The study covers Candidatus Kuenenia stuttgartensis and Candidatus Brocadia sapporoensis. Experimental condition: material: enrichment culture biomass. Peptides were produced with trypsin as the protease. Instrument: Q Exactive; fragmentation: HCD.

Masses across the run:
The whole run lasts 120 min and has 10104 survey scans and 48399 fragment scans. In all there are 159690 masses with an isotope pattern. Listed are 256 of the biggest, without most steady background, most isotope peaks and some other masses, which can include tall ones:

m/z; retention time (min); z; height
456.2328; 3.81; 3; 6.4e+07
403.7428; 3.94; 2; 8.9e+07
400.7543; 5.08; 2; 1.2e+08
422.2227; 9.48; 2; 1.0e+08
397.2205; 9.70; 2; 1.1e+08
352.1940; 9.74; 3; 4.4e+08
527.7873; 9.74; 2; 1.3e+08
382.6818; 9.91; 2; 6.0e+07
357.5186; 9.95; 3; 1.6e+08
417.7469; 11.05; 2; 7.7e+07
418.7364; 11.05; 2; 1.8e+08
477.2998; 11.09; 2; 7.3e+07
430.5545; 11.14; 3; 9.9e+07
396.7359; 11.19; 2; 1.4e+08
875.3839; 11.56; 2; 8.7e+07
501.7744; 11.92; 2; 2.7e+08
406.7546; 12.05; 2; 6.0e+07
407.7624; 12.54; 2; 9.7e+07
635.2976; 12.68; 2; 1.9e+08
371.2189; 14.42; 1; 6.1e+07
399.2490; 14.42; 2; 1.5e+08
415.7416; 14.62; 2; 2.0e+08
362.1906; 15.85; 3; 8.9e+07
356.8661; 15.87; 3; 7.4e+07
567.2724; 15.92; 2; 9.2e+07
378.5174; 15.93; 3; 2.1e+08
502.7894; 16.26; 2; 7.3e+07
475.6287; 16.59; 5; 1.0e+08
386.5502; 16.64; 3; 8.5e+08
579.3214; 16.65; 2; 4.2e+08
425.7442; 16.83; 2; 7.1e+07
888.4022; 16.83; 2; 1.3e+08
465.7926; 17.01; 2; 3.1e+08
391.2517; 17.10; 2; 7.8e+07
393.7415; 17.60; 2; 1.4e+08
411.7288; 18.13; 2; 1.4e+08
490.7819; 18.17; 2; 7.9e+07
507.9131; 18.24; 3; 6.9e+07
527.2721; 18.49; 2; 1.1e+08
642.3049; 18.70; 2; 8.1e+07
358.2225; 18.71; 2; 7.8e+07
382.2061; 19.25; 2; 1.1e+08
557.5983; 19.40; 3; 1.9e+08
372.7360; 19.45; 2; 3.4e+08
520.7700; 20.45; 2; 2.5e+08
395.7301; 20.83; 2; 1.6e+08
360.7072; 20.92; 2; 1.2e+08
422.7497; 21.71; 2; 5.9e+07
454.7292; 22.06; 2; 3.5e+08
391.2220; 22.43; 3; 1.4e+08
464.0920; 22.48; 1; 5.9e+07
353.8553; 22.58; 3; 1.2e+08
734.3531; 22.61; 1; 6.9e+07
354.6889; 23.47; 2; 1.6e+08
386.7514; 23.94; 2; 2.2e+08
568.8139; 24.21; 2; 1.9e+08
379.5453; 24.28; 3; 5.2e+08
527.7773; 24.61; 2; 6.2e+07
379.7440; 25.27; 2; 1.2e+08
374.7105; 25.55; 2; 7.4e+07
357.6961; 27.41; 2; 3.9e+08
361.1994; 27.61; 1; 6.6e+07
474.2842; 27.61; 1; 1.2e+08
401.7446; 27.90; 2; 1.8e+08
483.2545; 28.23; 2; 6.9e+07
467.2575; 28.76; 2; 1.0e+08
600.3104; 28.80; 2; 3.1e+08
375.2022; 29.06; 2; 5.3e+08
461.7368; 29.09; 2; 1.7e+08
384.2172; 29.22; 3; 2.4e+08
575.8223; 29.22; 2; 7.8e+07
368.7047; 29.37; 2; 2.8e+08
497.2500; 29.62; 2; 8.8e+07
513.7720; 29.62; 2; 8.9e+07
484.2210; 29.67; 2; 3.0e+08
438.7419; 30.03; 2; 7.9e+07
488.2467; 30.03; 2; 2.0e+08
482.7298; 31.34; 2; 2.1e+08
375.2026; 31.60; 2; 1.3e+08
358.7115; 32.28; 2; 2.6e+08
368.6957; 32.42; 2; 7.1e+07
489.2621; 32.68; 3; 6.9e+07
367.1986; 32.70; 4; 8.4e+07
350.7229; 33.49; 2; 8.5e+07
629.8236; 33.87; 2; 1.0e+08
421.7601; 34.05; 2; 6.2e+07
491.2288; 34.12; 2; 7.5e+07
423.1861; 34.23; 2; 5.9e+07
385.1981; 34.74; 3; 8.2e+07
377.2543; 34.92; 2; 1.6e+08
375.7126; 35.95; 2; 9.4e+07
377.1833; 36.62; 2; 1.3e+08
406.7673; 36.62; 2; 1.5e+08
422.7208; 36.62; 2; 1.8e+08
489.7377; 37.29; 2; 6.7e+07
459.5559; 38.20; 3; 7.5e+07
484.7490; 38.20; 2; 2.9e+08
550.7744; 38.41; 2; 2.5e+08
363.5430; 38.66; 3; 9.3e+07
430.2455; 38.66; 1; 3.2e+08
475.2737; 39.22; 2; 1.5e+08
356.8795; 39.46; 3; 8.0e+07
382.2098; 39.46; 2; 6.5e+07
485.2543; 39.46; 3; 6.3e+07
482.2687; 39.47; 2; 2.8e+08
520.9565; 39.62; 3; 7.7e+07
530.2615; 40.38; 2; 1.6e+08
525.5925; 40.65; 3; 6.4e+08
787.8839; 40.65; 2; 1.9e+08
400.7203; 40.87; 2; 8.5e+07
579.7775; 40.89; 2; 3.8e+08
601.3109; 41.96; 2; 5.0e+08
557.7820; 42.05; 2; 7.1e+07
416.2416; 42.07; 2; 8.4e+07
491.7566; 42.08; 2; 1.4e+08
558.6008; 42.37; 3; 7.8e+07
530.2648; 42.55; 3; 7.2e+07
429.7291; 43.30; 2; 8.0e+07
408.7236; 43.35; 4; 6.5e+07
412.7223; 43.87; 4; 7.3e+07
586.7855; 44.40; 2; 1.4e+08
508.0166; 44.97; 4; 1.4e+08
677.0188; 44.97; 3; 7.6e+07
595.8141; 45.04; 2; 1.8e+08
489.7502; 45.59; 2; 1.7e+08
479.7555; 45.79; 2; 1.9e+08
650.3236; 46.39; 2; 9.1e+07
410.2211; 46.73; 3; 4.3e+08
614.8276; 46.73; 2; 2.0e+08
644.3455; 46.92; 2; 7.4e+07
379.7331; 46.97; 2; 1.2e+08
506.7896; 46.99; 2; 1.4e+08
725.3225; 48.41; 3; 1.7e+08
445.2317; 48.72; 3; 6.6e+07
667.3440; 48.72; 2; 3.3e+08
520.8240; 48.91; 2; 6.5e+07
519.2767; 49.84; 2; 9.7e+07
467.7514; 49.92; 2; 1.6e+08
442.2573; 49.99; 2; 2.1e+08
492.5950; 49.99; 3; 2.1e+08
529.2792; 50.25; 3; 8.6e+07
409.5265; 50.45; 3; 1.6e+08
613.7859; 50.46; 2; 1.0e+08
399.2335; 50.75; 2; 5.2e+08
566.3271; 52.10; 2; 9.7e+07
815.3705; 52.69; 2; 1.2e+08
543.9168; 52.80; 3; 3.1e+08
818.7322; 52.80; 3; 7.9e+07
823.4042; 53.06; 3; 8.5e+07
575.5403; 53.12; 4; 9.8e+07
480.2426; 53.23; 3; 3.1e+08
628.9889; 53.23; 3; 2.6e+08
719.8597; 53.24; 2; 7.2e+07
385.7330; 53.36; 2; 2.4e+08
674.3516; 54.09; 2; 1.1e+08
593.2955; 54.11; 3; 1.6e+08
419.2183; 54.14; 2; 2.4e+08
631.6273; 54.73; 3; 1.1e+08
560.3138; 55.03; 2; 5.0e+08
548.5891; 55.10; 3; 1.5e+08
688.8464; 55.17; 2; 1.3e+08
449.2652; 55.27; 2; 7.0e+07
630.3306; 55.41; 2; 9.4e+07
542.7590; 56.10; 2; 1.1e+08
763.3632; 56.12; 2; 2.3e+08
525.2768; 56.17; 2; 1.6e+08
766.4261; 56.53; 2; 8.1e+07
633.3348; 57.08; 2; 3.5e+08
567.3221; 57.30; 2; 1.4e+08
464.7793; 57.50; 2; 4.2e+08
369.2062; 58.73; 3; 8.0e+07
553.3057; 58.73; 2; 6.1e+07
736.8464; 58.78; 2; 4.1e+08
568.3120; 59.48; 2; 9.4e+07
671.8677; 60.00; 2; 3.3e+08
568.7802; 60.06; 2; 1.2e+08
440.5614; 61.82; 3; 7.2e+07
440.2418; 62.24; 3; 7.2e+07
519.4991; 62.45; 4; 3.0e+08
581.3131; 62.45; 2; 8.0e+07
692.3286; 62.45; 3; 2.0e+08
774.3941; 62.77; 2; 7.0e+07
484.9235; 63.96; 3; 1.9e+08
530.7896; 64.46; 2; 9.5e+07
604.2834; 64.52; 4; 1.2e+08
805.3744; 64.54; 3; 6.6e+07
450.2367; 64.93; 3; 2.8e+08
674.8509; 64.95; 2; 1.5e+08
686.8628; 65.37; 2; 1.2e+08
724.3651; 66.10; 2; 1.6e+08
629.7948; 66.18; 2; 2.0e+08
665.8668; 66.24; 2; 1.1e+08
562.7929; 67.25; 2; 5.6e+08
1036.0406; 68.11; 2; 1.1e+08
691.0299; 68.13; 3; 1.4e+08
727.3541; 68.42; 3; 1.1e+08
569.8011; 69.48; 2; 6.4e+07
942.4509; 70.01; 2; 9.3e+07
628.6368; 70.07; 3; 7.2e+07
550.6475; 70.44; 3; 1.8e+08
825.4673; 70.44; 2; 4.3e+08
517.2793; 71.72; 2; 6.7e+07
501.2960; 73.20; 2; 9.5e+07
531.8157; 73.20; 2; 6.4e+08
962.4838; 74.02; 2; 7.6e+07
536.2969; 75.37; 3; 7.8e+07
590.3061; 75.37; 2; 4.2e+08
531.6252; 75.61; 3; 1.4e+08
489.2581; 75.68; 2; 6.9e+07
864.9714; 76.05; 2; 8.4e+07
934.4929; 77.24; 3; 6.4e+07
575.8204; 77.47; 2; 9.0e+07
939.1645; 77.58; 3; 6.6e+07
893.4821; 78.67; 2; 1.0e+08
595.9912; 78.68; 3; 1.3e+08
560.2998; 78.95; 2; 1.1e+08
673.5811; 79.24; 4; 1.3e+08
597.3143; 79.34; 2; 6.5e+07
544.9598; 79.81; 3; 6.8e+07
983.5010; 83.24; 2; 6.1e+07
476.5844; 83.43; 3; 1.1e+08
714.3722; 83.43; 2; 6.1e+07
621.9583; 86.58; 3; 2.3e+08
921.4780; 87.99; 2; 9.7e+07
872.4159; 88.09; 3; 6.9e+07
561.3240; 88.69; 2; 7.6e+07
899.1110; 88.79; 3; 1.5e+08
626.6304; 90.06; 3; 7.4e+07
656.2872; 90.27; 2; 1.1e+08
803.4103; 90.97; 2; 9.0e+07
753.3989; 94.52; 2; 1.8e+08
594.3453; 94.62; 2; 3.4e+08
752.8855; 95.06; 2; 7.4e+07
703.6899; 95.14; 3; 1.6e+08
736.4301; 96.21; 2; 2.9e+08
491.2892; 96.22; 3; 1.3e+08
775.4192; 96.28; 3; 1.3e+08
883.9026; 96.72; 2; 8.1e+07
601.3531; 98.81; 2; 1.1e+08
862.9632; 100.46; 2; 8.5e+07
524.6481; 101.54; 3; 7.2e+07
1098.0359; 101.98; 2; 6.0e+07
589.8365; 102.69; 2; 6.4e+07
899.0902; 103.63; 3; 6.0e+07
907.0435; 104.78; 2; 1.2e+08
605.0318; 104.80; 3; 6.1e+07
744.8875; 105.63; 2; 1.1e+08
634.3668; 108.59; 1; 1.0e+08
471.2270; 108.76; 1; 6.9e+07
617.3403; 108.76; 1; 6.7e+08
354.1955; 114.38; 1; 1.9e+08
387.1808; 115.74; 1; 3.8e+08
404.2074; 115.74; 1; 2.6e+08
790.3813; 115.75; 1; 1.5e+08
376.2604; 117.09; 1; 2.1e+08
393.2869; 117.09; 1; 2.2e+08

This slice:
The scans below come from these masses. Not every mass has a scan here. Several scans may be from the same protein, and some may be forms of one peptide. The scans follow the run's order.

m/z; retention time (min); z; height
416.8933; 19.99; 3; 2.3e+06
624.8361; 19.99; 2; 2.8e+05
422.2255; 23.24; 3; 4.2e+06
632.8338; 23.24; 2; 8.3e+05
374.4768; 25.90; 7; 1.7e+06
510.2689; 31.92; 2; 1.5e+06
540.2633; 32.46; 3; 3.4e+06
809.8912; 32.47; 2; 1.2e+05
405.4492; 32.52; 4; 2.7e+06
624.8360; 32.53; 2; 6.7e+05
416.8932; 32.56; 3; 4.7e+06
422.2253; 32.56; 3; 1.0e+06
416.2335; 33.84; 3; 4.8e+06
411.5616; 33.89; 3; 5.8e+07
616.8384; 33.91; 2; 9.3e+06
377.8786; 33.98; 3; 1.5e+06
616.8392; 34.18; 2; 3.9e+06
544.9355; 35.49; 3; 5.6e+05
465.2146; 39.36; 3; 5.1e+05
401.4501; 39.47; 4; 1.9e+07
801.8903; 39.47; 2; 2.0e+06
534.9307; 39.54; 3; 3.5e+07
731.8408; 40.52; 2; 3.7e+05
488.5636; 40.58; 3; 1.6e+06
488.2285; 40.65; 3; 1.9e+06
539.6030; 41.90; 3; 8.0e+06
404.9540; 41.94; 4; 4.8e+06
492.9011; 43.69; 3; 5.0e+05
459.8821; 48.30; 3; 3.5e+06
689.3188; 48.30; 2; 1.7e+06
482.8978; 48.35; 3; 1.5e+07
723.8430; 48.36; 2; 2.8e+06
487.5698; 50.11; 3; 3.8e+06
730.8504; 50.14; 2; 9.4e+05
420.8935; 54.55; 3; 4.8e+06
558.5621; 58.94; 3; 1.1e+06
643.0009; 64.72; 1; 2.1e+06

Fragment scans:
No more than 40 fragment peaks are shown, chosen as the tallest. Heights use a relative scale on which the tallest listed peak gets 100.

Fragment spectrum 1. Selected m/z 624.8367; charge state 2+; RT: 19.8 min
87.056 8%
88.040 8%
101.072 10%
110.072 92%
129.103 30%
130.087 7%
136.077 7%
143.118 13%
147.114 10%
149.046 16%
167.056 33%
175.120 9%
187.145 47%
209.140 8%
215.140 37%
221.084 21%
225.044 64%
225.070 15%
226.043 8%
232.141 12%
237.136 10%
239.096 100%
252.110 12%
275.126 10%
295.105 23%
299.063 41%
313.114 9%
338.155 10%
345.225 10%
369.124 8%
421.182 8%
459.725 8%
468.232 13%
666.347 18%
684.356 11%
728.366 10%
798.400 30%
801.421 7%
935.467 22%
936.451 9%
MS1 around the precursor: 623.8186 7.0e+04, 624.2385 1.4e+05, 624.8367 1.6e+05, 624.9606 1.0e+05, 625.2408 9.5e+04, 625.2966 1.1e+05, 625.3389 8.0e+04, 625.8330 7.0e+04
Putative IDs:
1) TLVHNW[+15.9949]HLGR, probability 0.65
2) TLVHNWH[+15.9949]LGR, probability 0.05
Positional isomers that this scan does not fully resolve.
Identified fragments (first sequence):
175.120,y1
232.141,y2
345.225,y3
684.356,y5
798.400,y6
935.467,y7
468.232,y7(2+)
215.140,b2
459.725,y7-NH3(2+)
187.145,a2
87.056,imm N
110.072,imm H

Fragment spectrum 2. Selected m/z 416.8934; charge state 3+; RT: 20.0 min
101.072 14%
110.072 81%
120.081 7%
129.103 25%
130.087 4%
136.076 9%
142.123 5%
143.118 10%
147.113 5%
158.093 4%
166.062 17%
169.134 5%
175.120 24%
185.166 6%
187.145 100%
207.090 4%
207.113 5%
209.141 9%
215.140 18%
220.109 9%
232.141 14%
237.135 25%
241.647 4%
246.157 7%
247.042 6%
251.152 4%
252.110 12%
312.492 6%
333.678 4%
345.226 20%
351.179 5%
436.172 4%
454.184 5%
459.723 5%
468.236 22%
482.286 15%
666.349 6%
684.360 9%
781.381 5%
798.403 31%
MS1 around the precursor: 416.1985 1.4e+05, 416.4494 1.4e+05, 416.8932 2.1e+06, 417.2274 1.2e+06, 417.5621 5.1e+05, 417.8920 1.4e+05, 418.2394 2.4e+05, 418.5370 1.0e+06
Putative IDs:
1) TLVHNW[+15.9949]HLGR, probability 0.90
Identified fragments:
175.120,y1
232.141,y2
345.226,y3
482.286,y4
241.647,y4(2+)
684.360,y5
798.403,y6
468.236,y7(2+)
312.492,y7(3+)
215.140,b2
158.093,y1-NH3
781.381,y6-NH3
459.723,y7-NH3(2+)
187.145,a2
209.141,internal VH-CO
237.135,internal VH
251.152,internal HL
252.110,internal HN
351.179,internal VHN
454.184,internal HNW[+15.9949]
110.072,imm H

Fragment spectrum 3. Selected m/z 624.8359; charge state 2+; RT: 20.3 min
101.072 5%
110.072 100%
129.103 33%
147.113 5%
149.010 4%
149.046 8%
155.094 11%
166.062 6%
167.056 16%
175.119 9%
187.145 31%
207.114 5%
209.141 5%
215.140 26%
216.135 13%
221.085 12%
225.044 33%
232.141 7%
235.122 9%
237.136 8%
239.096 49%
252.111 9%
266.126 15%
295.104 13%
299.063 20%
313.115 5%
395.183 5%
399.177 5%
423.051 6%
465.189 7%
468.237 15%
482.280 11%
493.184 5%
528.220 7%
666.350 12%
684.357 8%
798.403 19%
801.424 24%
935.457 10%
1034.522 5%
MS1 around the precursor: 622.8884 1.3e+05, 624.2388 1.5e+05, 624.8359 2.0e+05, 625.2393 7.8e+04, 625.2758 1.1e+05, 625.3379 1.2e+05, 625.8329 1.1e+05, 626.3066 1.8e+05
The same neutral mass as scan 2, in a different charge state and at about the same time. Recurring here: that scan's b2, y1, y2, y4, y5, y6 and y7(2+).
Putative IDs:
1) TLVHNW[+15.9949]HLGR, probability 0.75
Identified fragments:
175.119,y1
232.141,y2
482.280,y4
684.357,y5
798.403,y6
935.457,y7
468.237,y7(2+)
1034.522,y8
215.140,b2
187.145,a2
209.141,internal VH-CO
237.136,internal VH
252.111,internal HN
110.072,imm H

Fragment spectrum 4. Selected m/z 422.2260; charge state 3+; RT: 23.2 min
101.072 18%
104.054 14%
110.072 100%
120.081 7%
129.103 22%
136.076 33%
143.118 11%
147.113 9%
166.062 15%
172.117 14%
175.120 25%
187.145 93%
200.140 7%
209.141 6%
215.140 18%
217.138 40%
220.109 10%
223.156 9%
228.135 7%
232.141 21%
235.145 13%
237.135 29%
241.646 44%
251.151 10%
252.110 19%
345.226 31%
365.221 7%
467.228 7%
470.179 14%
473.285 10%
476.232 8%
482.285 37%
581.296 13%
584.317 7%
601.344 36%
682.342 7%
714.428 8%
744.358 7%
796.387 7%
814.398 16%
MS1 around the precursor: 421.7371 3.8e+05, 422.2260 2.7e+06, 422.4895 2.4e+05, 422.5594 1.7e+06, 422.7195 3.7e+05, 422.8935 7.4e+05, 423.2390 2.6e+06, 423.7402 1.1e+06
Against scan 2, this peptide measures about 16.00 Da heavier. The peaks in common include scan 2's b2, y1, y2, y3, y4 and y4(2+). Shifted by that mass, divided by the ion's charge: that scan's y6 to 814.398, y7(2+) to 476.232.
Putative IDs:
1) TLVHNW[+31.9898]HLGR, probability 0.90
Identified fragments:
175.120,y1
232.141,y2
345.226,y3
482.285,y4
241.646,y4(2+)
814.398,y6
476.232,y7(2+)
215.140,b2
187.145,a2
209.141,internal VH-CO
223.156,internal HL-CO
237.135,internal VH
251.151,internal HL
252.110,internal HN
470.179,internal HNW[+31.9898]
110.072,imm H

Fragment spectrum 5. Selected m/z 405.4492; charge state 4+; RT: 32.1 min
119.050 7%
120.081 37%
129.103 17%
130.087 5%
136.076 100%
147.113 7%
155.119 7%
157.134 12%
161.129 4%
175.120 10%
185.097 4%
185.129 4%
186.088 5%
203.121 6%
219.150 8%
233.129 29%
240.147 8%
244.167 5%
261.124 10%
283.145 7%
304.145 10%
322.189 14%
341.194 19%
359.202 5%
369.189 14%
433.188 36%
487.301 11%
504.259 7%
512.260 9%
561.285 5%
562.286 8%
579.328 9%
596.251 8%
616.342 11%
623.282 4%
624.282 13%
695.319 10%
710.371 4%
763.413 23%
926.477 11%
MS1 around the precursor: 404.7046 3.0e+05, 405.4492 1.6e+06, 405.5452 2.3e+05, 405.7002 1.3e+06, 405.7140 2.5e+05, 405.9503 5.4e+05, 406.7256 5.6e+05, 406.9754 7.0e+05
Putative IDs:
1) RM[+15.9949]EYPYFESRPK, probability 0.99
Identified fragments:
147.113,y1
244.167,y2
487.301,y4
616.342,y5
763.413,y6
926.477,y7
304.145,b2
433.188,b3
596.251,b4
129.103,y1-H2O
130.087,y1-NH3
240.147,b2-CH4SO
369.189,b3-CH4SO
233.129,internal YP-CO
261.124,internal YP
341.194,internal SRP
120.081,imm F
136.076,imm Y

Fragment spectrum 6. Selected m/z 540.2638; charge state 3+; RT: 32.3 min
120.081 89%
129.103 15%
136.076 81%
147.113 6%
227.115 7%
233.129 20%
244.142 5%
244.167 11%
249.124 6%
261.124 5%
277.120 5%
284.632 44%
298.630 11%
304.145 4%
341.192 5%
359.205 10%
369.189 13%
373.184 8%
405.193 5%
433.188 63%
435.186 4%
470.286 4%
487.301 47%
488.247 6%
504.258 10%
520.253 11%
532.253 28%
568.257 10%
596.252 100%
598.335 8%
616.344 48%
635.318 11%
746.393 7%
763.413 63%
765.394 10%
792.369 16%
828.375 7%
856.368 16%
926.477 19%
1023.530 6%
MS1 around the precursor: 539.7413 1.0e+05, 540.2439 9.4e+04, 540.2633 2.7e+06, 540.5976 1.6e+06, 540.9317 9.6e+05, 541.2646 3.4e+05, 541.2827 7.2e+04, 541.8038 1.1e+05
Same neutral mass as scan 5, at another charge and at about the same time. Recurring here: that scan's b3, b4, y1, y2, y4, y5, y6 and y7.
Putative IDs:
1) RM[+15.9949]EYPYFESRPK, probability 0.99
Identified fragments:
147.113,y1
244.167,y2
487.301,y4
616.344,y5
763.413,y6
926.477,y7
1023.530,y8
304.145,b2
433.188,b3
596.252,b4
298.630,b4(2+)
856.368,b6
129.103,y1-H2O
598.335,y5-H2O
746.393,y6-NH3
369.189,b3-CH4SO
532.253,b4-CH4SO
792.369,b6-CH4SO
405.193,a3
568.257,a4
828.375,a6
233.129,internal YP-CO
244.142,internal SR
249.124,internal FE-CO
261.124,internal YP
277.120,internal FE
341.192,internal SRP
373.184,internal ESR
520.253,internal FESR
120.081,imm F
136.076,imm Y

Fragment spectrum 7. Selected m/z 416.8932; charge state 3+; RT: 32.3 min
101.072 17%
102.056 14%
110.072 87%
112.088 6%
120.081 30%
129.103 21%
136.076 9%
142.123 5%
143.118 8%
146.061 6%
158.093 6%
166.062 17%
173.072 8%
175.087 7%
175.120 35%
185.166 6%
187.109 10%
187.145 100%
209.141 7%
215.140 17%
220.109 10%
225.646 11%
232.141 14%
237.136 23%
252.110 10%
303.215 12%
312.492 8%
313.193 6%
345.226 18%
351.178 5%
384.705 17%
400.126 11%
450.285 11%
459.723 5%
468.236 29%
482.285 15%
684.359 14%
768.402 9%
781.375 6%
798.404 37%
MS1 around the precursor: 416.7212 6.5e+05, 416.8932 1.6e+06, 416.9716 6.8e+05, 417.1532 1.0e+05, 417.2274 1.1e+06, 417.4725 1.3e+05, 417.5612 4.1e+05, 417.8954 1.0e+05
Same precursor as scan 2, but 12 min later. The peaks in common include that scan's y1, y2, y3, y4, y5, y6, y7(2+) and y7(3+).
Putative IDs:
1) TLVHNW[+15.9949]HLGR, probability 0.90
Identified fragments:
175.120,y1
232.141,y2
345.226,y3
482.285,y4
684.359,y5
798.404,y6
468.236,y7(2+)
312.492,y7(3+)
215.140,b2
158.093,y1-NH3
781.375,y6-NH3
459.723,y7-NH3(2+)
187.145,a2
209.141,internal VH-CO
237.136,internal VH
252.110,internal HN
351.178,internal VHN
110.072,imm H
112.088,imm R-NH3

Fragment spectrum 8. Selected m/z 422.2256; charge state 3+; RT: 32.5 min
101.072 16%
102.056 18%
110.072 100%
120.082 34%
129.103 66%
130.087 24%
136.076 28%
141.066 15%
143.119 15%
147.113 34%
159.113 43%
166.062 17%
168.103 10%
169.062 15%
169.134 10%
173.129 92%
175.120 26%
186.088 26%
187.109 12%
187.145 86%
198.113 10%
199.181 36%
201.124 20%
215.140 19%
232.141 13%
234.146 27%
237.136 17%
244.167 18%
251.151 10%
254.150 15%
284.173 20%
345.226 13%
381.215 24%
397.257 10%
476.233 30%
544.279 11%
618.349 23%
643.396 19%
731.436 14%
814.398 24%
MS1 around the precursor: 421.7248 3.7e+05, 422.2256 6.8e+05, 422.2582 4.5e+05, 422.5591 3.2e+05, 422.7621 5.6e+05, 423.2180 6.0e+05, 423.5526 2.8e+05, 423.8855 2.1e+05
The same precursor as scan 4, but 9 min later. Shared peaks include that scan's b2, y1, y2, y3, y6 and y7(2+).
Putative IDs:
1) TLVHNW[+31.9898]HLGR, probability 0.70
Identified fragments:
175.120,y1
232.141,y2
345.226,y3
814.398,y6
476.233,y7(2+)
215.140,b2
187.145,a2
110.072,imm H

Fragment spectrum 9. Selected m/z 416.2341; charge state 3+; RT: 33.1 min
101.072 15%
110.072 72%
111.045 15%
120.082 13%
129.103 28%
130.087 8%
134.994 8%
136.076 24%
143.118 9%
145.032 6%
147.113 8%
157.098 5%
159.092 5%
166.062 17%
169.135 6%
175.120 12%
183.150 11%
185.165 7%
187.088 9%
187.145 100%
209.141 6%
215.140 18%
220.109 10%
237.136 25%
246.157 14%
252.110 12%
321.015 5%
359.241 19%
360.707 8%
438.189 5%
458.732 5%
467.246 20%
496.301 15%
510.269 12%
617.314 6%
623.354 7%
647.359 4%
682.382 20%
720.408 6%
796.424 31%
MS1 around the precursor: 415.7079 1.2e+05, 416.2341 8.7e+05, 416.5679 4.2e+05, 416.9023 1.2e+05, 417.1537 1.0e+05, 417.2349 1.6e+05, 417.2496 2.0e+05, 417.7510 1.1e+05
Against scan 7, this peptide measures about 1.98 Da lighter. Recurring here: scan 7's b2. Shifted by that mass, divided by the ion's charge: scan 7's y5 to 682.382, y6 to 796.424, y7(2+) to 467.246.
Putative IDs:
1) TLVHNWHLGR[+14.0157], probability 0.65
Identified fragments:
246.157,y2
359.241,y3
496.301,y4
682.382,y5
796.424,y6
467.246,y7(2+)
215.140,b2
458.732,y7-NH3(2+)
187.145,a2
209.141,internal VH-CO
237.136,internal VH
252.110,internal HN
438.189,internal HNW
110.072,imm H
159.092,imm W

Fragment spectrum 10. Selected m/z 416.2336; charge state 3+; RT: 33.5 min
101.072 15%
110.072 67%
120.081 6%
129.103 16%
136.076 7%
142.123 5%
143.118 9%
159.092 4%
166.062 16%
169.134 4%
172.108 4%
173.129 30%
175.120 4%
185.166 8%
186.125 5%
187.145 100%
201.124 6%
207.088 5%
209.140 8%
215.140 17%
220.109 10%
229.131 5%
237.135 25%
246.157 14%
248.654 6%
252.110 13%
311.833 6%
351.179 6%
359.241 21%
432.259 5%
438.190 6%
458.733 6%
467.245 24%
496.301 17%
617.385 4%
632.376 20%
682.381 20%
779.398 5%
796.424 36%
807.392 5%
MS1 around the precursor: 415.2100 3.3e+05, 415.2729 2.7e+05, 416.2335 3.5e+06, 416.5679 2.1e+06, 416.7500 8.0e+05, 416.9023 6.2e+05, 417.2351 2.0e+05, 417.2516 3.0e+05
Against scan 7, this peptide measures about 1.98 Da lighter. Recurring here: that scan's b2. Moved by the same mass, divided by the ion's charge: scan 7's y5 to 682.381, y6 to 796.424, y7(2+) to 467.245, y7(3+) to 311.833.
Putative IDs:
1) TLVHNWHLGR[+14.0157], probability 0.80
Identified fragments:
246.157,y2
359.241,y3
496.301,y4
248.654,y4(2+)
682.381,y5
796.424,y6
467.245,y7(2+)
311.833,y7(3+)
215.140,b2
172.108,y1-NH3
229.131,y2-NH3
779.398,y6-NH3
458.733,y7-NH3(2+)
187.145,a2
209.140,internal VH-CO
237.135,internal VH
252.110,internal HN
351.179,internal VHN
438.190,internal HNW
110.072,imm H
159.092,imm W

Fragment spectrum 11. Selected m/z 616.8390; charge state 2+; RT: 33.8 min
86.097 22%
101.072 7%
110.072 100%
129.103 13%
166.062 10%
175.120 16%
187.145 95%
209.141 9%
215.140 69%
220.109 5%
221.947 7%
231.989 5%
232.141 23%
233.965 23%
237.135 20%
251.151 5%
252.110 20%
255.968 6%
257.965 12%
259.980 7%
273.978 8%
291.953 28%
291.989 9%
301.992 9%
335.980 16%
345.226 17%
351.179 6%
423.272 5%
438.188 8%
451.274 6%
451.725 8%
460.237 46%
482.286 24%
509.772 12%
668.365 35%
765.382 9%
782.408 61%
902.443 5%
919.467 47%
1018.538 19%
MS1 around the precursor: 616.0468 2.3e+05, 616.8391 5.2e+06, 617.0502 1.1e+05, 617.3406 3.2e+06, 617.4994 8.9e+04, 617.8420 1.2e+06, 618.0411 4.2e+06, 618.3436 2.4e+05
Relative to scan 7, the neutral mass is about 15.99 Da lighter. Shared peaks include that scan's b2, y1, y2, y3 and y4. Shifted by that mass, divided by the ion's charge: scan 7's y5 to 668.365, y6 to 782.408, y7(2+) to 460.237.
Putative IDs:
1) TLVHNWHLGR, probability 0.99
Identified fragments:
175.120,y1
232.141,y2
345.226,y3
482.286,y4
668.365,y5
782.408,y6
919.467,y7
460.237,y7(2+)
1018.538,y8
509.772,y8(2+)
215.140,b2
765.382,y6-NH3
902.443,y7-NH3
451.725,y7-NH3(2+)
187.145,a2
209.141,internal VH-CO
237.135,internal VH
251.151,internal HL
252.110,internal HN
351.179,internal VHN
438.188,internal HNW
86.097,imm L/I
110.072,imm H

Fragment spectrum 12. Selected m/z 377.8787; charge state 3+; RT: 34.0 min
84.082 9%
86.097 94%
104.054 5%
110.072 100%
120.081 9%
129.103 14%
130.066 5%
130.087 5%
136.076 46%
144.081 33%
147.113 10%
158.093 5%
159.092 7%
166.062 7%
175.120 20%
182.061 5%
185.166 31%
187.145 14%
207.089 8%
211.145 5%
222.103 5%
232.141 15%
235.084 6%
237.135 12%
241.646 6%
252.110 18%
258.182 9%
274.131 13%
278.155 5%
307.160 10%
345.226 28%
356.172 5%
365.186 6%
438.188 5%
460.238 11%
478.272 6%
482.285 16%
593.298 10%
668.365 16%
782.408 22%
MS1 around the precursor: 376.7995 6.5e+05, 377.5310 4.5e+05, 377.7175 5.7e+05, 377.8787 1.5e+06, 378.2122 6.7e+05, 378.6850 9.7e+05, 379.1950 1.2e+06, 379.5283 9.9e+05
Against scan 11, this peptide measures about 101.05 Da lighter. Recurring here: that scan's y1, y2, y3, y4, y5, y6 and y7(2+).
Putative IDs:
1) LVHNWHLGR, probability 0.99
Identified fragments:
175.120,y1
232.141,y2
345.226,y3
482.285,y4
241.646,y4(2+)
668.365,y5
782.408,y6
460.238,y7(2+)
307.160,y7(3+)
158.093,y1-NH3
185.166,a2
237.135,internal VH
252.110,internal HN
438.188,internal HNW
86.097,imm L/I
110.072,imm H
159.092,imm W

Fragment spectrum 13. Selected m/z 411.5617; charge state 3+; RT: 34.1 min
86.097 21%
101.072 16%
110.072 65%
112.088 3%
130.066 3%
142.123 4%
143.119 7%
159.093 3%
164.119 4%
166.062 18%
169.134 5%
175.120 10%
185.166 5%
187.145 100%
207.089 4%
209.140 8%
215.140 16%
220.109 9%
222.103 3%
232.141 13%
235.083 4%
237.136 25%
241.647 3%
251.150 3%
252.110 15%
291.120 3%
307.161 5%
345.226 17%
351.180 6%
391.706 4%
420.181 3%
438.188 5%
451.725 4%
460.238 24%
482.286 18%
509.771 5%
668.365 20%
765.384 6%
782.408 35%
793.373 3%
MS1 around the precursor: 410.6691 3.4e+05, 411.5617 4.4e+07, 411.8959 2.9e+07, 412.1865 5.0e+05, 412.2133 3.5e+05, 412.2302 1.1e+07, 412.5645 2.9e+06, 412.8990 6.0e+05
The same neutral mass as scan 11, at another charge and at about the same time. The peaks in common include that scan's y1, y2, y3, y4, y5, y6, y7(2+) and y8(2+).
Putative IDs:
1) TLVHNWHLGR, probability 0.99
Identified fragments:
175.120,y1
232.141,y2
345.226,y3
482.286,y4
241.647,y4(2+)
668.365,y5
782.408,y6
391.706,y6(2+)
460.238,y7(2+)
307.161,y7(3+)
509.771,y8(2+)
215.140,b2
765.384,y6-NH3
451.725,y7-NH3(2+)
187.145,a2
209.140,internal VH-CO
237.136,internal VH
251.150,internal HL
252.110,internal HN
351.180,internal VHN
438.188,internal HNW
86.097,imm L/I
110.072,imm H
112.088,imm R-NH3
159.093,imm W

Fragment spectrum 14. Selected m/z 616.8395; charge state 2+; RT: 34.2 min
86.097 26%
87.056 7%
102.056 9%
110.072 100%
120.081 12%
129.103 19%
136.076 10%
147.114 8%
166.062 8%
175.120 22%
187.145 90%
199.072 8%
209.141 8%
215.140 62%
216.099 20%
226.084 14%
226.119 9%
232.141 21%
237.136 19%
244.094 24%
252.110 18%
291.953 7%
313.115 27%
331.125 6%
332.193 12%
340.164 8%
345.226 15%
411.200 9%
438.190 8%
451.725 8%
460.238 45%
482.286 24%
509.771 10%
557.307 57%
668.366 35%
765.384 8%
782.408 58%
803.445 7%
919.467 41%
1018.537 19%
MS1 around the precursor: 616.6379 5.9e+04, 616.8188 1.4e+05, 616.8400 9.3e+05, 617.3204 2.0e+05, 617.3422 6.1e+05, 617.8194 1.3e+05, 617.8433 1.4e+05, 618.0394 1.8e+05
The same precursor as scan 11 and at about the same time. Shared peaks include scan 11's y3, y4, y5, y6, y7, y7(2+), y8 and y8(2+).
Putative IDs:
1) TLVHNWHLGR, probability 0.99
Identified fragments:
175.120,y1
232.141,y2
345.226,y3
482.286,y4
668.366,y5
782.408,y6
919.467,y7
460.238,y7(2+)
1018.537,y8
509.771,y8(2+)
215.140,b2
765.384,y6-NH3
451.725,y7-NH3(2+)
187.145,a2
209.141,internal VH-CO
237.136,internal VH
252.110,internal HN
438.190,internal HNW
86.097,imm L/I
87.056,imm N
110.072,imm H

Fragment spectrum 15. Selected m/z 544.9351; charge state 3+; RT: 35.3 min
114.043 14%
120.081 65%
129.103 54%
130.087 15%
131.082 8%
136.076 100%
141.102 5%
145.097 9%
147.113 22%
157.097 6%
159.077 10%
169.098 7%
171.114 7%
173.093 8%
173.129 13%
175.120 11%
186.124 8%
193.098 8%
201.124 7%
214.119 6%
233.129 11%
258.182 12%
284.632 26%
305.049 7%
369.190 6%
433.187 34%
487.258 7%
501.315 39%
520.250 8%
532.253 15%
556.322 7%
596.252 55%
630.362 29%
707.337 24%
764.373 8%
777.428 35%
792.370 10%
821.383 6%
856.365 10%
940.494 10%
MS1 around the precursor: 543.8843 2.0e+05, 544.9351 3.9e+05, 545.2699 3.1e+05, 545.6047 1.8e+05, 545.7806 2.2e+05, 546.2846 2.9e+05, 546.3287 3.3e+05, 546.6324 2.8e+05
Against scan 6, the neutral mass is about 14.01 Da heavier. Recurring here: scan 6's b3, b4, b6 and y1. Moved by the same mass: that scan's y4 to 501.315, y5 to 630.362, y6 to 777.428, y7 to 940.494.
Putative IDs:
1) RM[+15.9949]EYPYFESR[+14.0157]PK, probability 0.60
Identified fragments:
147.113,y1
501.315,y4
630.362,y5
777.428,y6
940.494,y7
433.187,b3
596.252,b4
856.365,b6
129.103,y1-H2O
130.087,y1-NH3
369.190,b3-CH4SO
532.253,b4-CH4SO
792.370,b6-CH4SO
120.081,imm F
136.076,imm Y

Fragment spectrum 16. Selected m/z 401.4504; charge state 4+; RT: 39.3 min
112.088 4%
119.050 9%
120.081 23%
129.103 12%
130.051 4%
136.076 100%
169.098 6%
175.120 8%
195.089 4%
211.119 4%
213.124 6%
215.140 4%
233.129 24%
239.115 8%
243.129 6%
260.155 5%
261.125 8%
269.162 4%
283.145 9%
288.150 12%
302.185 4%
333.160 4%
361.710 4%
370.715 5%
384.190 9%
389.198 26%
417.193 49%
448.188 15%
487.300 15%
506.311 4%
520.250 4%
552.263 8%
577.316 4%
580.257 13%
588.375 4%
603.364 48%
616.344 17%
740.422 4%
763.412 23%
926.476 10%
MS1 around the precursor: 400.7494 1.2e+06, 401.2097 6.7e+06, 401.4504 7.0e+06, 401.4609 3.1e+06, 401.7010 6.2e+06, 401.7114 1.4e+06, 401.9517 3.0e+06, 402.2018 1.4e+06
Relative to scan 5, this peptide measures about 16.00 Da lighter. Shared peaks include that scan's y4, y5, y6 and y7. Moved by the same mass: that scan's b2 to 288.150, b3 to 417.193, b4 to 580.257.
Putative IDs:
1) RMEYPYFESRPK, probability 0.99
Identified fragments:
487.300,y4
616.344,y5
763.412,y6
926.476,y7
288.150,b2
417.193,b3
580.257,b4
129.103,y1-H2O
260.155,a2
389.198,a3
552.263,a4
233.129,internal YP-CO
261.125,internal YP
520.250,internal FESR
112.088,imm R-NH3
120.081,imm F
136.076,imm Y
Apparently also in the isolation window: KGM[+15.9949]DAELTHPAIFR, 4+, precursor 401.21. Ions: y1 175.120, b3 333.160, b4 448.188, y4 506.311, y5 603.364, y6 740.422

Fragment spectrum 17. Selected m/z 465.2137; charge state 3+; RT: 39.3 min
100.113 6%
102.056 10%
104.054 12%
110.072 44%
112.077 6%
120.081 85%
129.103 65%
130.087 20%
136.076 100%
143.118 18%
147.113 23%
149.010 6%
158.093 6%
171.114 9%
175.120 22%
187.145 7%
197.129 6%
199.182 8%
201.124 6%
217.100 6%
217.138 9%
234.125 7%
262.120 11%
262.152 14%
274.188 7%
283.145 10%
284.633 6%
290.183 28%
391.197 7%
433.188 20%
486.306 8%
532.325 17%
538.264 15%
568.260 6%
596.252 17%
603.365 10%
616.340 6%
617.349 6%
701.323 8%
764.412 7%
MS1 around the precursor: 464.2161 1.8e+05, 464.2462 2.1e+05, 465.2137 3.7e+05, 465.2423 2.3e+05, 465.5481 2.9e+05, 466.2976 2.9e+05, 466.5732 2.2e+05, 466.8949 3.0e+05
Compared with scan 5, the neutral mass is about 225.15 Da lighter. Recurring here: scan 5's b3 and b4. Moved by the same mass: that scan's y4 to 262.152 (y2 here), y5 to 391.197 (y3 here), y6 to 538.264 (y4 here), y7 to 701.323 (y5 here).
Putative IDs:
1) RM[+15.9949]EYPYFESR, probability 0.99
Identified fragments:
175.120,y1
262.152,y2
391.197,y3
538.264,y4
701.323,y5
433.188,b3
217.100,b3(2+)
596.252,b4
158.093,y1-NH3
568.260,a4
102.056,imm E
104.054,imm M
120.081,imm F
136.076,imm Y

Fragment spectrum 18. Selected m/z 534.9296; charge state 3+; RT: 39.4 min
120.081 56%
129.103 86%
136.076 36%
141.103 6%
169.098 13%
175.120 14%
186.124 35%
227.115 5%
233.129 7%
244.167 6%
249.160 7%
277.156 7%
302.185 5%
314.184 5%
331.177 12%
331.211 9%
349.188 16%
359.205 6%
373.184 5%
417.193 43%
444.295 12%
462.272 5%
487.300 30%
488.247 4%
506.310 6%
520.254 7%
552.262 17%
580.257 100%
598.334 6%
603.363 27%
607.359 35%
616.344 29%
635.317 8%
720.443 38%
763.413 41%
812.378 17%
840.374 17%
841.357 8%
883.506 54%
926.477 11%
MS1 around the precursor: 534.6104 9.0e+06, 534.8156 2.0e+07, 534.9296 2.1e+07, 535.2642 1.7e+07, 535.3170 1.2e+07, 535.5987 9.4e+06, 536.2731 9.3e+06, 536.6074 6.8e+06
Same neutral mass as scan 16, in a different charge state and at about the same time. Shared peaks include that scan's b3, b4, y4, y5, y6 and y7.
Putative IDs:
1) RMEYPYFESRPK, probability 0.99
Identified fragments:
244.167,y2
487.300,y4
616.344,y5
763.413,y6
926.477,y7
417.193,b3
580.257,b4
840.374,b6
129.103,y1-H2O
598.334,y5-H2O
552.262,a4
812.378,a6
373.184,internal ESR
520.254,internal FESR
120.081,imm F
136.076,imm Y

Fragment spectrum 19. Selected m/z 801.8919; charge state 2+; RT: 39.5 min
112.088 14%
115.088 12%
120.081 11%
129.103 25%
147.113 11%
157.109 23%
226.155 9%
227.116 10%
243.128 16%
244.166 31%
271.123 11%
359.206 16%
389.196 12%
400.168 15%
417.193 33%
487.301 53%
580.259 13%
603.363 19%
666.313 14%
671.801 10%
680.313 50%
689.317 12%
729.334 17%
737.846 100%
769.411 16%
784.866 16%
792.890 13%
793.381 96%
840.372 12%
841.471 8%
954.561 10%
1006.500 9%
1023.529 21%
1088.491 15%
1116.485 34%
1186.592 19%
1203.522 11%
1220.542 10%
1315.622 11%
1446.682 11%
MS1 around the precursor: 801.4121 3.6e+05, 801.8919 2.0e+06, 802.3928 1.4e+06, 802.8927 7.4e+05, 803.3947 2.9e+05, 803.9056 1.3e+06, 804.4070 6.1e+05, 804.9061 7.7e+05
Same neutral mass as scan 18, at another charge and at about the same time. The peaks in common include that scan's b3, b4, b6, y2 and y4.
Putative IDs:
1) RMEYPYFESRPK, probability 0.99
Identified fragments:
147.113,y1
244.166,y2
487.301,y4
1023.529,y8
1186.592,y9
1446.682,y11
417.193,b3
580.259,b4
840.372,b6
1116.485,b8
1203.522,b9
680.313,b10(2+)
129.103,y1-H2O
226.155,y2-H2O
1006.500,y8-NH3
271.123,b2-NH3
400.168,b3-NH3
671.801,b10-NH3(2+)
389.196,a3
1088.491,a8
792.890,parent-H2O(2+)
793.381,parent-NH3(2+)
112.088,imm R-NH3
120.081,imm F

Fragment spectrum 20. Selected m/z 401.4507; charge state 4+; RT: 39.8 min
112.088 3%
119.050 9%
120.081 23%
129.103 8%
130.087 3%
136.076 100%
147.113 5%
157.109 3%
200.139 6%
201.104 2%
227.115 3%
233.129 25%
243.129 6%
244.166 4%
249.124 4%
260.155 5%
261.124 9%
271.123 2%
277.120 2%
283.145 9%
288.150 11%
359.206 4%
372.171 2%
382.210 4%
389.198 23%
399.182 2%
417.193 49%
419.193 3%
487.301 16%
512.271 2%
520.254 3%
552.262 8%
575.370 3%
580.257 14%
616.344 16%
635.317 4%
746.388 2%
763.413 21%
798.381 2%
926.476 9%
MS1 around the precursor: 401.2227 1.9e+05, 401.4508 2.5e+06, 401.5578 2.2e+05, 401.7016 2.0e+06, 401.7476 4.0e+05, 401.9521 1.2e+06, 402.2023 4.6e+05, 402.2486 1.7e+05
Same precursor as scan 16 and at about the same time. Recurring here: that scan's b2, b3, b4, y4, y5, y6 and y7.
Putative IDs:
1) RMEYPYFESRPK, probability 0.99
Identified fragments:
147.113,y1
244.166,y2
487.301,y4
616.344,y5
763.413,y6
382.210,y6(2+)
926.476,y7
512.271,y8(2+)
288.150,b2
417.193,b3
580.257,b4
129.103,y1-H2O
130.087,y1-NH3
746.388,y6-NH3
271.123,b2-NH3
399.182,b3-H2O
260.155,a2
389.198,a3
552.262,a4
233.129,internal YP-CO
249.124,internal FE-CO
261.124,internal YP
277.120,internal FE
520.254,internal FESR
112.088,imm R-NH3
120.081,imm F
136.076,imm Y

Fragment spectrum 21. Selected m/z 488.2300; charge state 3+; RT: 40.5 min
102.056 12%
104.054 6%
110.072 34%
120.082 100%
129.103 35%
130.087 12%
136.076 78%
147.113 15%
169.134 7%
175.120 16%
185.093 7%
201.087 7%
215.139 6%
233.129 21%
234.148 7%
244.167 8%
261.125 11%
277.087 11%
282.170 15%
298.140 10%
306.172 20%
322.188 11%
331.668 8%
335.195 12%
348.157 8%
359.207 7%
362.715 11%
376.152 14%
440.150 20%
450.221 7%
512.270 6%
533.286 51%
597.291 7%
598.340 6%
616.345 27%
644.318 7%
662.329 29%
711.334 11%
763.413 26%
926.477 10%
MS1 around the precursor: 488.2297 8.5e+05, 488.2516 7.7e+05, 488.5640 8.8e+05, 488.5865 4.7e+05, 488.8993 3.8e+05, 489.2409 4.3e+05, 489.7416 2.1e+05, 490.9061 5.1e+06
Relative to scan 5, the neutral mass is about 156.10 Da lighter. Recurring here: scan 5's y1, y2, y5, y6 and y7. Moved by the same mass: scan 5's b3 to 277.087 (b2 here), b4 to 440.150 (b3 here).
Putative IDs:
1) M[+15.9949]EYPYFESRPK, probability 0.99
Identified fragments:
147.113,y1
244.167,y2
616.345,y5
763.413,y6
926.477,y7
512.270,y8(2+)
277.087,b2
440.150,b3
129.103,y1-H2O
130.087,y1-NH3
598.340,y5-H2O
376.152,b3-CH4SO
233.129,internal YP-CO
261.125,internal YP
102.056,imm E
104.054,imm M
120.082,imm F
136.076,imm Y
Apparently also in the isolation window: HKEMLLNFDTSK, 3+, precursor 488.25. Ions: y2 234.148, y3 335.195, y4 450.221, y5 597.291, y6 711.334

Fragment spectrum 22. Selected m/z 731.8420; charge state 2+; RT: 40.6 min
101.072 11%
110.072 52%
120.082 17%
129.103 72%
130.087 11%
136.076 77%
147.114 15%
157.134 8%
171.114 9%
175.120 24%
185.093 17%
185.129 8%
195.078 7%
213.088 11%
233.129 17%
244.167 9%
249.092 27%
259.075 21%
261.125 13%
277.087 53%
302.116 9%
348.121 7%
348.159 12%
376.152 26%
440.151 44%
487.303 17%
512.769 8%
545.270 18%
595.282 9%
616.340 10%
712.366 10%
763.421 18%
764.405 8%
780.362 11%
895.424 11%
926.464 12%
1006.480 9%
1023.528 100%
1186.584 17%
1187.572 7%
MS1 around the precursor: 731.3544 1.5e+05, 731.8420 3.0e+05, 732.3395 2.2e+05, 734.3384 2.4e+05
The same neutral mass as scan 21, in a different charge state and at about the same time. Recurring here: that scan's b2, b3, y1, y2, y5, y6 and y7.
Putative IDs:
1) M[+15.9949]EYPYFESRPK, probability 0.99
Identified fragments:
147.114,y1
244.167,y2
487.303,y4
616.340,y5
763.421,y6
926.464,y7
1023.528,y8
1186.584,y9
277.087,b2
440.151,b3
129.103,y1-H2O
130.087,y1-NH3
213.088,b2-CH4SO
259.075,b2-H2O
376.152,b3-CH4SO
249.092,a2
233.129,internal YP-CO
261.125,internal YP
120.082,imm F
136.076,imm Y

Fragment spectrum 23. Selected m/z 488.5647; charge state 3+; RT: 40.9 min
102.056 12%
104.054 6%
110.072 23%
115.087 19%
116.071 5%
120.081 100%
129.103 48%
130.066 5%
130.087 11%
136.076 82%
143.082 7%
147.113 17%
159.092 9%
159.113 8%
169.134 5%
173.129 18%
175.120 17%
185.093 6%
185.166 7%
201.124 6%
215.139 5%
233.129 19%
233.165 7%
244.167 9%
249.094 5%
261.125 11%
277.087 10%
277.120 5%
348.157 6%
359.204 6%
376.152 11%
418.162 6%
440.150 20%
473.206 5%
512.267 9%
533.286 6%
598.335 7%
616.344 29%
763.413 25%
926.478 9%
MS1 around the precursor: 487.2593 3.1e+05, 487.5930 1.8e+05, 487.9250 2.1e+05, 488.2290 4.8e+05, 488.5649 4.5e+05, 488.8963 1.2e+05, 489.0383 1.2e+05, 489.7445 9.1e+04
Putative IDs:
1) M[+15.9949]EYPYFESRPK selected as M+1, probability 0.99
Identified fragments:
147.113,y1
244.167,y2
616.344,y5
763.413,y6
926.478,y7
512.267,y8(2+)
277.087,b2
440.150,b3
129.103,y1-H2O
130.087,y1-NH3
598.335,y5-H2O
376.152,b3-CH4SO
473.206,b4-CH4SO
249.094,a2
233.129,internal YP-CO
261.125,internal YP
277.120,internal FE
102.056,imm E
104.054,imm M
120.081,imm F
136.076,imm Y

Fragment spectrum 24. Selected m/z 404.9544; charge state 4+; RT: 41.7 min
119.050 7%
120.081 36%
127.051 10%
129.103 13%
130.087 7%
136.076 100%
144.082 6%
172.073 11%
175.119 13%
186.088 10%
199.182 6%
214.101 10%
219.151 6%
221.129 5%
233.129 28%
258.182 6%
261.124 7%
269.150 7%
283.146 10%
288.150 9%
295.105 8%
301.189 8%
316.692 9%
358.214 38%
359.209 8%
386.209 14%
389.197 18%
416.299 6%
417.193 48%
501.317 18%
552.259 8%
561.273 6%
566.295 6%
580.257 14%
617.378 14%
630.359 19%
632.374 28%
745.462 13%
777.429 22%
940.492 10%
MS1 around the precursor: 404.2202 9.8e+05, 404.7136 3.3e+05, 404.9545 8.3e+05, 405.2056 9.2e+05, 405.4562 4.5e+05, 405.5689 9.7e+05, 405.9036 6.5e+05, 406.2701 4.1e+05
Relative to scan 20, this peptide measures about 14.01 Da heavier. The peaks in common include scan 20's b2, b3 and b4. Moved by the same mass: scan 20's y4 to 501.317, y5 to 630.359, y6 to 777.429, y7 to 940.492.
Putative IDs:
1) RMEYPYFESR[+14.0157]PK, probability 0.60
Identified fragments:
501.317,y4
630.359,y5
777.429,y6
940.492,y7
288.150,b2
417.193,b3
580.257,b4
129.103,y1-H2O
130.087,y1-NH3
389.197,a3
552.259,a4
233.129,internal YP-CO
261.124,internal YP
120.081,imm F
136.076,imm Y

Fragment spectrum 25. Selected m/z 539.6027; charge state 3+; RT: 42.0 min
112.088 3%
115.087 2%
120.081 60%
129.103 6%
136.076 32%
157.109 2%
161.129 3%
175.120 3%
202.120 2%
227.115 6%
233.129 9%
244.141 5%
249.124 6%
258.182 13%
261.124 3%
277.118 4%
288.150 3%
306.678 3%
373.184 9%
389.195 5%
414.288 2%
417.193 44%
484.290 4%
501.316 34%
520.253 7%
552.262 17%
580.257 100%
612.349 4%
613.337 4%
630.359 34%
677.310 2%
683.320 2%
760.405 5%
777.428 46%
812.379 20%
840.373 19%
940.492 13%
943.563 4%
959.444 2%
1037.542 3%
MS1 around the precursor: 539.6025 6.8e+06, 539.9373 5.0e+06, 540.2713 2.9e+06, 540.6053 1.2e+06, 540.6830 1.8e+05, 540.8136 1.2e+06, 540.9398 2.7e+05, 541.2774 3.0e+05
Putative IDs: no reliable match

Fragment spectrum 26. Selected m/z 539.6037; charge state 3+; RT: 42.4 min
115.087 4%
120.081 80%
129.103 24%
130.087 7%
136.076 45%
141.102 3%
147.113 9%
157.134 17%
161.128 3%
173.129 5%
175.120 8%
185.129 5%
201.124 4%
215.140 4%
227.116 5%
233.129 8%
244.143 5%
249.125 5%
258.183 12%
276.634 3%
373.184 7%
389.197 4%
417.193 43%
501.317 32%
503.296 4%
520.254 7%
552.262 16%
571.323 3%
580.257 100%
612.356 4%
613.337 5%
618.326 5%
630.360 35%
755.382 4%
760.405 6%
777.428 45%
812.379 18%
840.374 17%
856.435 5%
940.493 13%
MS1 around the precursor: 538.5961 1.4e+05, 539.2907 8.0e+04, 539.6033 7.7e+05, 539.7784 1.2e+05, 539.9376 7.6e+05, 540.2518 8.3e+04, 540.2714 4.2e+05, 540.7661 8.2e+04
Relative to scan 20, the neutral mass is about 14.02 Da heavier. Recurring here: that scan's b3, b4 and y1. Shifted by that mass: scan 20's y4 to 501.317, y5 to 630.360, y6 to 777.428, y7 to 940.493.
Putative IDs:
1) RMEYPYFESR[+14.0157]PK, probability 0.50
Identified fragments:
147.113,y1
501.317,y4
630.360,y5
777.428,y6
940.493,y7
417.193,b3
580.257,b4
840.374,b6
129.103,y1-H2O
130.087,y1-NH3
613.337,y5-NH3
760.405,y6-NH3
389.197,a3
552.262,a4
812.379,a6
120.081,imm F
136.076,imm Y

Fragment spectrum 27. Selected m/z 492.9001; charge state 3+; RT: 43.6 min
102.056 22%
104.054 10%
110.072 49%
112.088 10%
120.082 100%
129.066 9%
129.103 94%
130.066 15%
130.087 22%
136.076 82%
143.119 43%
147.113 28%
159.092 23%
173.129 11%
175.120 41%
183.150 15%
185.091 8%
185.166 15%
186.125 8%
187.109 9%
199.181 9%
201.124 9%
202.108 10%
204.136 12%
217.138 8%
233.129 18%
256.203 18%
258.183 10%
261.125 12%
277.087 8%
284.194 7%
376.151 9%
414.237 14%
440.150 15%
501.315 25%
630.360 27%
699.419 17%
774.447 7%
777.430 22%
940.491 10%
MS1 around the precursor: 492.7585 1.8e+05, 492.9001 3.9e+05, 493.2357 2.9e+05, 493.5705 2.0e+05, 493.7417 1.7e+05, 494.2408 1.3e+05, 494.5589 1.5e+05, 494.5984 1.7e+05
Relative to scan 22, this peptide measures about 14.01 Da heavier. The peaks in common include that scan's b2, b3 and y1. Shifted by that mass: that scan's y4 to 501.315, y5 to 630.360, y6 to 777.430, y7 to 940.491.
Putative IDs:
1) M[+15.9949]EYPYFESR[+14.0157]PK, probability 0.55
Identified fragments:
147.113,y1
501.315,y4
630.360,y5
777.430,y6
940.491,y7
277.087,b2
440.150,b3
129.103,y1-H2O
130.087,y1-NH3
376.151,b3-CH4SO
102.056,imm E
104.054,imm M
120.082,imm F
136.076,imm Y

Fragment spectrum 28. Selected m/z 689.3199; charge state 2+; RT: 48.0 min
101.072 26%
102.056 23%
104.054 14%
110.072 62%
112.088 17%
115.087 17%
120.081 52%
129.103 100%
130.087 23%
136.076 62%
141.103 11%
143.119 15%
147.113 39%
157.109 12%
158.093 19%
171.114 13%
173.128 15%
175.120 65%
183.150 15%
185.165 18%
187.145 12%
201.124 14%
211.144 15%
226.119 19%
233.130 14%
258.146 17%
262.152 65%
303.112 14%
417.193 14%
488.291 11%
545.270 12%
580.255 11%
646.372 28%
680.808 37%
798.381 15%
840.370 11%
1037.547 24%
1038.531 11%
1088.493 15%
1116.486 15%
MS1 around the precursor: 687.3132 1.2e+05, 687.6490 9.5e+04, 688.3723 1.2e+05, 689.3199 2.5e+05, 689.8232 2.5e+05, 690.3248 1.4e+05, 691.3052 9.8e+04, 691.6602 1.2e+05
Relative to scan 17, the neutral mass is about 15.99 Da lighter. Shared peaks include that scan's y1 and y2. Moved by the same mass: that scan's b3 to 417.193, b4 to 580.255.
Putative IDs:
1) RMEYPYFESR, probability 0.99
Identified fragments:
175.120,y1
262.152,y2
798.381,y6
417.193,b3
580.255,b4
840.370,b6
1116.486,b8
157.109,y1-H2O
158.093,y1-NH3
1088.493,a8
680.808,parent-NH3(2+)
102.056,imm E
104.054,imm M
112.088,imm R-NH3
120.081,imm F
136.076,imm Y

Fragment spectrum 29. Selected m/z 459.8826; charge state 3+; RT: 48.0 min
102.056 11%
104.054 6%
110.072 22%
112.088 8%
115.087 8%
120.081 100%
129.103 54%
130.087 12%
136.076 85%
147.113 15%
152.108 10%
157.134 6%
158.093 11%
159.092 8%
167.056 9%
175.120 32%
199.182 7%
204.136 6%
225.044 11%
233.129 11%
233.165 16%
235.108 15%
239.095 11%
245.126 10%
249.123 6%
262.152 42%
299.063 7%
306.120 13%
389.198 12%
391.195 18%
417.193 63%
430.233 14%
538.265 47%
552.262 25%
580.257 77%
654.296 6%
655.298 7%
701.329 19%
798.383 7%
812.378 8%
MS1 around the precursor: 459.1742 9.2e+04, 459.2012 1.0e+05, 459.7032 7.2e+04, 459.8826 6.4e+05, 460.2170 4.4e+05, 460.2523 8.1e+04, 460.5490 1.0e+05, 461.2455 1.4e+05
The same neutral mass as scan 28, in a different charge state and at about the same time. The peaks in common include scan 28's b3, b4, y1, y2 and y6.
Putative IDs:
1) RMEYPYFESR, probability 0.99
Identified fragments:
175.120,y1
262.152,y2
391.195,y3
538.265,y4
701.329,y5
798.383,y6
417.193,b3
580.257,b4
158.093,y1-NH3
245.126,y2-NH3
389.198,a3
552.262,a4
102.056,imm E
104.054,imm M
112.088,imm R-NH3
120.081,imm F
136.076,imm Y

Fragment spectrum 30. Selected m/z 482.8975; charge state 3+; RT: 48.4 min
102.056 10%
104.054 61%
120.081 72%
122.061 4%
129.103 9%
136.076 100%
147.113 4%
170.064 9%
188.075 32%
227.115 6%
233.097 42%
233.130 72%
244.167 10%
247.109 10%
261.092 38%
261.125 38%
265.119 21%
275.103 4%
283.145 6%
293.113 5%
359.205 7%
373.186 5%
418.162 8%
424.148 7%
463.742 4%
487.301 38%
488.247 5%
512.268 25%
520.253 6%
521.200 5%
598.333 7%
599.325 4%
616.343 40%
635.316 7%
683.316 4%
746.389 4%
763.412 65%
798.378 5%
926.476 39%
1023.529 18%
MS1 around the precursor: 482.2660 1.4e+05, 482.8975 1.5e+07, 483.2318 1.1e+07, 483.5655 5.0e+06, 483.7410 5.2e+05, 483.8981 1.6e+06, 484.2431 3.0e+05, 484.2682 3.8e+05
Relative to scan 21, the neutral mass is about 16.00 Da lighter. Recurring here: scan 21's y1, y2, y5, y6, y7 and y8(2+). Shifted by that mass: scan 21's b2 to 261.092.
Putative IDs:
1) MEYPYFESRPK, probability 0.99
Identified fragments:
147.113,y1
244.167,y2
487.301,y4
616.343,y5
763.412,y6
926.476,y7
463.742,y7(2+)
1023.529,y8
512.268,y8(2+)
261.092,b2
129.103,y1-H2O
598.333,y5-H2O
746.389,y6-NH3
233.097,a2
233.130,internal YP-CO
261.125,internal YP
265.119,internal EY-CO
275.103,internal EY-H2O
293.113,internal EY
373.186,internal ESR
520.253,internal FESR
102.056,imm E
104.054,imm M
120.081,imm F
136.076,imm Y

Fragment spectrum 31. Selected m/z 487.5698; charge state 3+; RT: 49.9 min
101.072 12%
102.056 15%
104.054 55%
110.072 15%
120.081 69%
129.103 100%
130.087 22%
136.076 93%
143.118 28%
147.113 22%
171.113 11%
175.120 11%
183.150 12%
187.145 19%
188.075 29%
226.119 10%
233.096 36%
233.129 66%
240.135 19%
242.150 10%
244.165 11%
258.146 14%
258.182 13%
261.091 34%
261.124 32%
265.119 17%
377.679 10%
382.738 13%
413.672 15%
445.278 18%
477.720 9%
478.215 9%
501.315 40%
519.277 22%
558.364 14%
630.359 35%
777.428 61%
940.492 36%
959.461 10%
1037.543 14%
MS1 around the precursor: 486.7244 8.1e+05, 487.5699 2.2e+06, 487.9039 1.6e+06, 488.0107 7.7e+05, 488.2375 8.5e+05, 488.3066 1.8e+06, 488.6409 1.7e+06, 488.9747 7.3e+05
Relative to scan 30, the neutral mass is about 14.02 Da heavier. Shared peaks include scan 30's b2, y1 and y2. Shifted by that mass: scan 30's y4 to 501.315, y5 to 630.359, y6 to 777.428, y7 to 940.492, y8 to 1037.543.
Putative IDs:
1) MEYPYFESR[+14.0157]PK, probability 0.85
Identified fragments:
147.113,y1
244.165,y2
501.315,y4
630.359,y5
777.428,y6
940.492,y7
1037.543,y8
519.277,y8(2+)
261.091,b2
129.103,y1-H2O
130.087,y1-NH3
233.096,a2
233.129,internal YP-CO
261.124,internal YP
102.056,imm E
104.054,imm M
120.081,imm F
136.076,imm Y

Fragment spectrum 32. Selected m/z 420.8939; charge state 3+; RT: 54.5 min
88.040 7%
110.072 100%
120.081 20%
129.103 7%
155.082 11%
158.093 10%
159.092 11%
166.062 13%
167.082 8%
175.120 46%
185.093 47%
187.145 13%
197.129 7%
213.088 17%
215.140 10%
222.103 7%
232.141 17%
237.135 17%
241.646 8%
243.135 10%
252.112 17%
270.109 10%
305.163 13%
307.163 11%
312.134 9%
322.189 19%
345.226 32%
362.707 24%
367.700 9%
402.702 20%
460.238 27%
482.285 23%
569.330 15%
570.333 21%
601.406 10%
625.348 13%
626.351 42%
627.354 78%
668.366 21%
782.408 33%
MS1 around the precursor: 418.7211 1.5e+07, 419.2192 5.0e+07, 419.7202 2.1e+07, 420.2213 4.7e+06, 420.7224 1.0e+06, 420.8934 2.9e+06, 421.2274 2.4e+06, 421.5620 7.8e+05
Compared with scan 14, this peptide measures about 28.00 Da heavier. Recurring here: that scan's y1, y2, y3, y4, y5, y6 and y7(2+). Shifted by that mass: that scan's b2 to 243.135.
Putative IDs:
1) [+27.9949]-TLVHNWHLGR, probability 0.75
2) T[+27.9949]LVHNWHLGR, probability 0.05
Positional isomers that this scan does not fully resolve.
Identified fragments (first sequence):
175.120,y1
232.141,y2
345.226,y3
482.285,y4
241.646,y4(2+)
668.366,y5
782.408,y6
460.238,y7(2+)
307.163,y7(3+)
243.135,b2
158.093,y1-NH3
215.140,a2
237.135,internal VH
252.112,internal HN
110.072,imm H
159.092,imm W

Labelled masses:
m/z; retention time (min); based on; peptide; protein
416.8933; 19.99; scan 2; TLVHNW[+15.9949]HLGR; narH
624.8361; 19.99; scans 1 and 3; TLVHNW[+15.9949]HLGR (uncertain); narH, if the peptide is right
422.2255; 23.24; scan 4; TLVHNW[+31.9898]HLGR; narH
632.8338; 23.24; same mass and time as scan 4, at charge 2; TLVHNW[+31.9898]HLGR; narH
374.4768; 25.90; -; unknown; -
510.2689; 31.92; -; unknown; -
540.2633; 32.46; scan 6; RM[+15.9949]EYPYFESRPK; narH
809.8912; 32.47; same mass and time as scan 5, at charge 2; RM[+15.9949]EYPYFESRPK; narH
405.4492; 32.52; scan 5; RM[+15.9949]EYPYFESRPK; narH
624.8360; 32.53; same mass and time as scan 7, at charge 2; TLVHNW[+15.9949]HLGR; narH
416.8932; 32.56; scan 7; TLVHNW[+15.9949]HLGR; narH
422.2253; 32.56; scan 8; TLVHNW[+31.9898]HLGR (uncertain); narH, if the peptide is right
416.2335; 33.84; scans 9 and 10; TLVHNWHLGR[+14.0157] (uncertain); narH, if the peptide is right
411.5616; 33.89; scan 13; TLVHNWHLGR; narH
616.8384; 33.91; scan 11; TLVHNWHLGR; narH
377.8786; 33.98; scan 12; LVHNWHLGR; narH
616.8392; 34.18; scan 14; TLVHNWHLGR; narH
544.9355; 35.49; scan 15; RM[+15.9949]EYPYFESR[+14.0157]PK (uncertain); narH, if the peptide is right
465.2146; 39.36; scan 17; RM[+15.9949]EYPYFESR; narH
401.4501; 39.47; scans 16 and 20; RMEYPYFESRPK; narH
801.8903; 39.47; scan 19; RMEYPYFESRPK; narH
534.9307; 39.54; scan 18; RMEYPYFESRPK; narH
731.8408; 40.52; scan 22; M[+15.9949]EYPYFESRPK; narH
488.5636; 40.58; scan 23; M[+15.9949]EYPYFESRPK selected as M+1; narH
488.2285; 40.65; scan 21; M[+15.9949]EYPYFESRPK; narH
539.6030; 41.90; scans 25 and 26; RMEYPYFESR[+14.0157]PK (uncertain); narH, if the peptide is right
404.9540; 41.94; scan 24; RMEYPYFESR[+14.0157]PK (uncertain); narH, if the peptide is right
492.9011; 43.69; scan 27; M[+15.9949]EYPYFESR[+14.0157]PK (uncertain); narH, if the peptide is right
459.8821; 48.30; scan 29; RMEYPYFESR; narH
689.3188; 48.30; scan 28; RMEYPYFESR; narH
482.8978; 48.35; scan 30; MEYPYFESRPK; narH
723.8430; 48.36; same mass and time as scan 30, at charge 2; MEYPYFESRPK; narH
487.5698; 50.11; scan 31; MEYPYFESR[+14.0157]PK; narH
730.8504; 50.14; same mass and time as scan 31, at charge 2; MEYPYFESR[+14.0157]PK; narH
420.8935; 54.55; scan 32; [+27.9949]-TLVHNWHLGR (site uncertain); narH
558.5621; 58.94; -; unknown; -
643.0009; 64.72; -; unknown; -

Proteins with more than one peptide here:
- Scans 2, 4, 5, 6, 7, 11, 12, 13, 14, 16, 17, 18, 19, 20, 21, 22, 23, 28, 29, 30, 31 and 32: 5 peptides of Nitrite oxidoreductase subunit B (narH, Q1PZD5, Kuenenia stuttgartiensis). These scans cover residues 2-23 of its 410 residues. Scans 1, 3, 8, 9, 10, 15, 24, 26 and 27 may belong here too.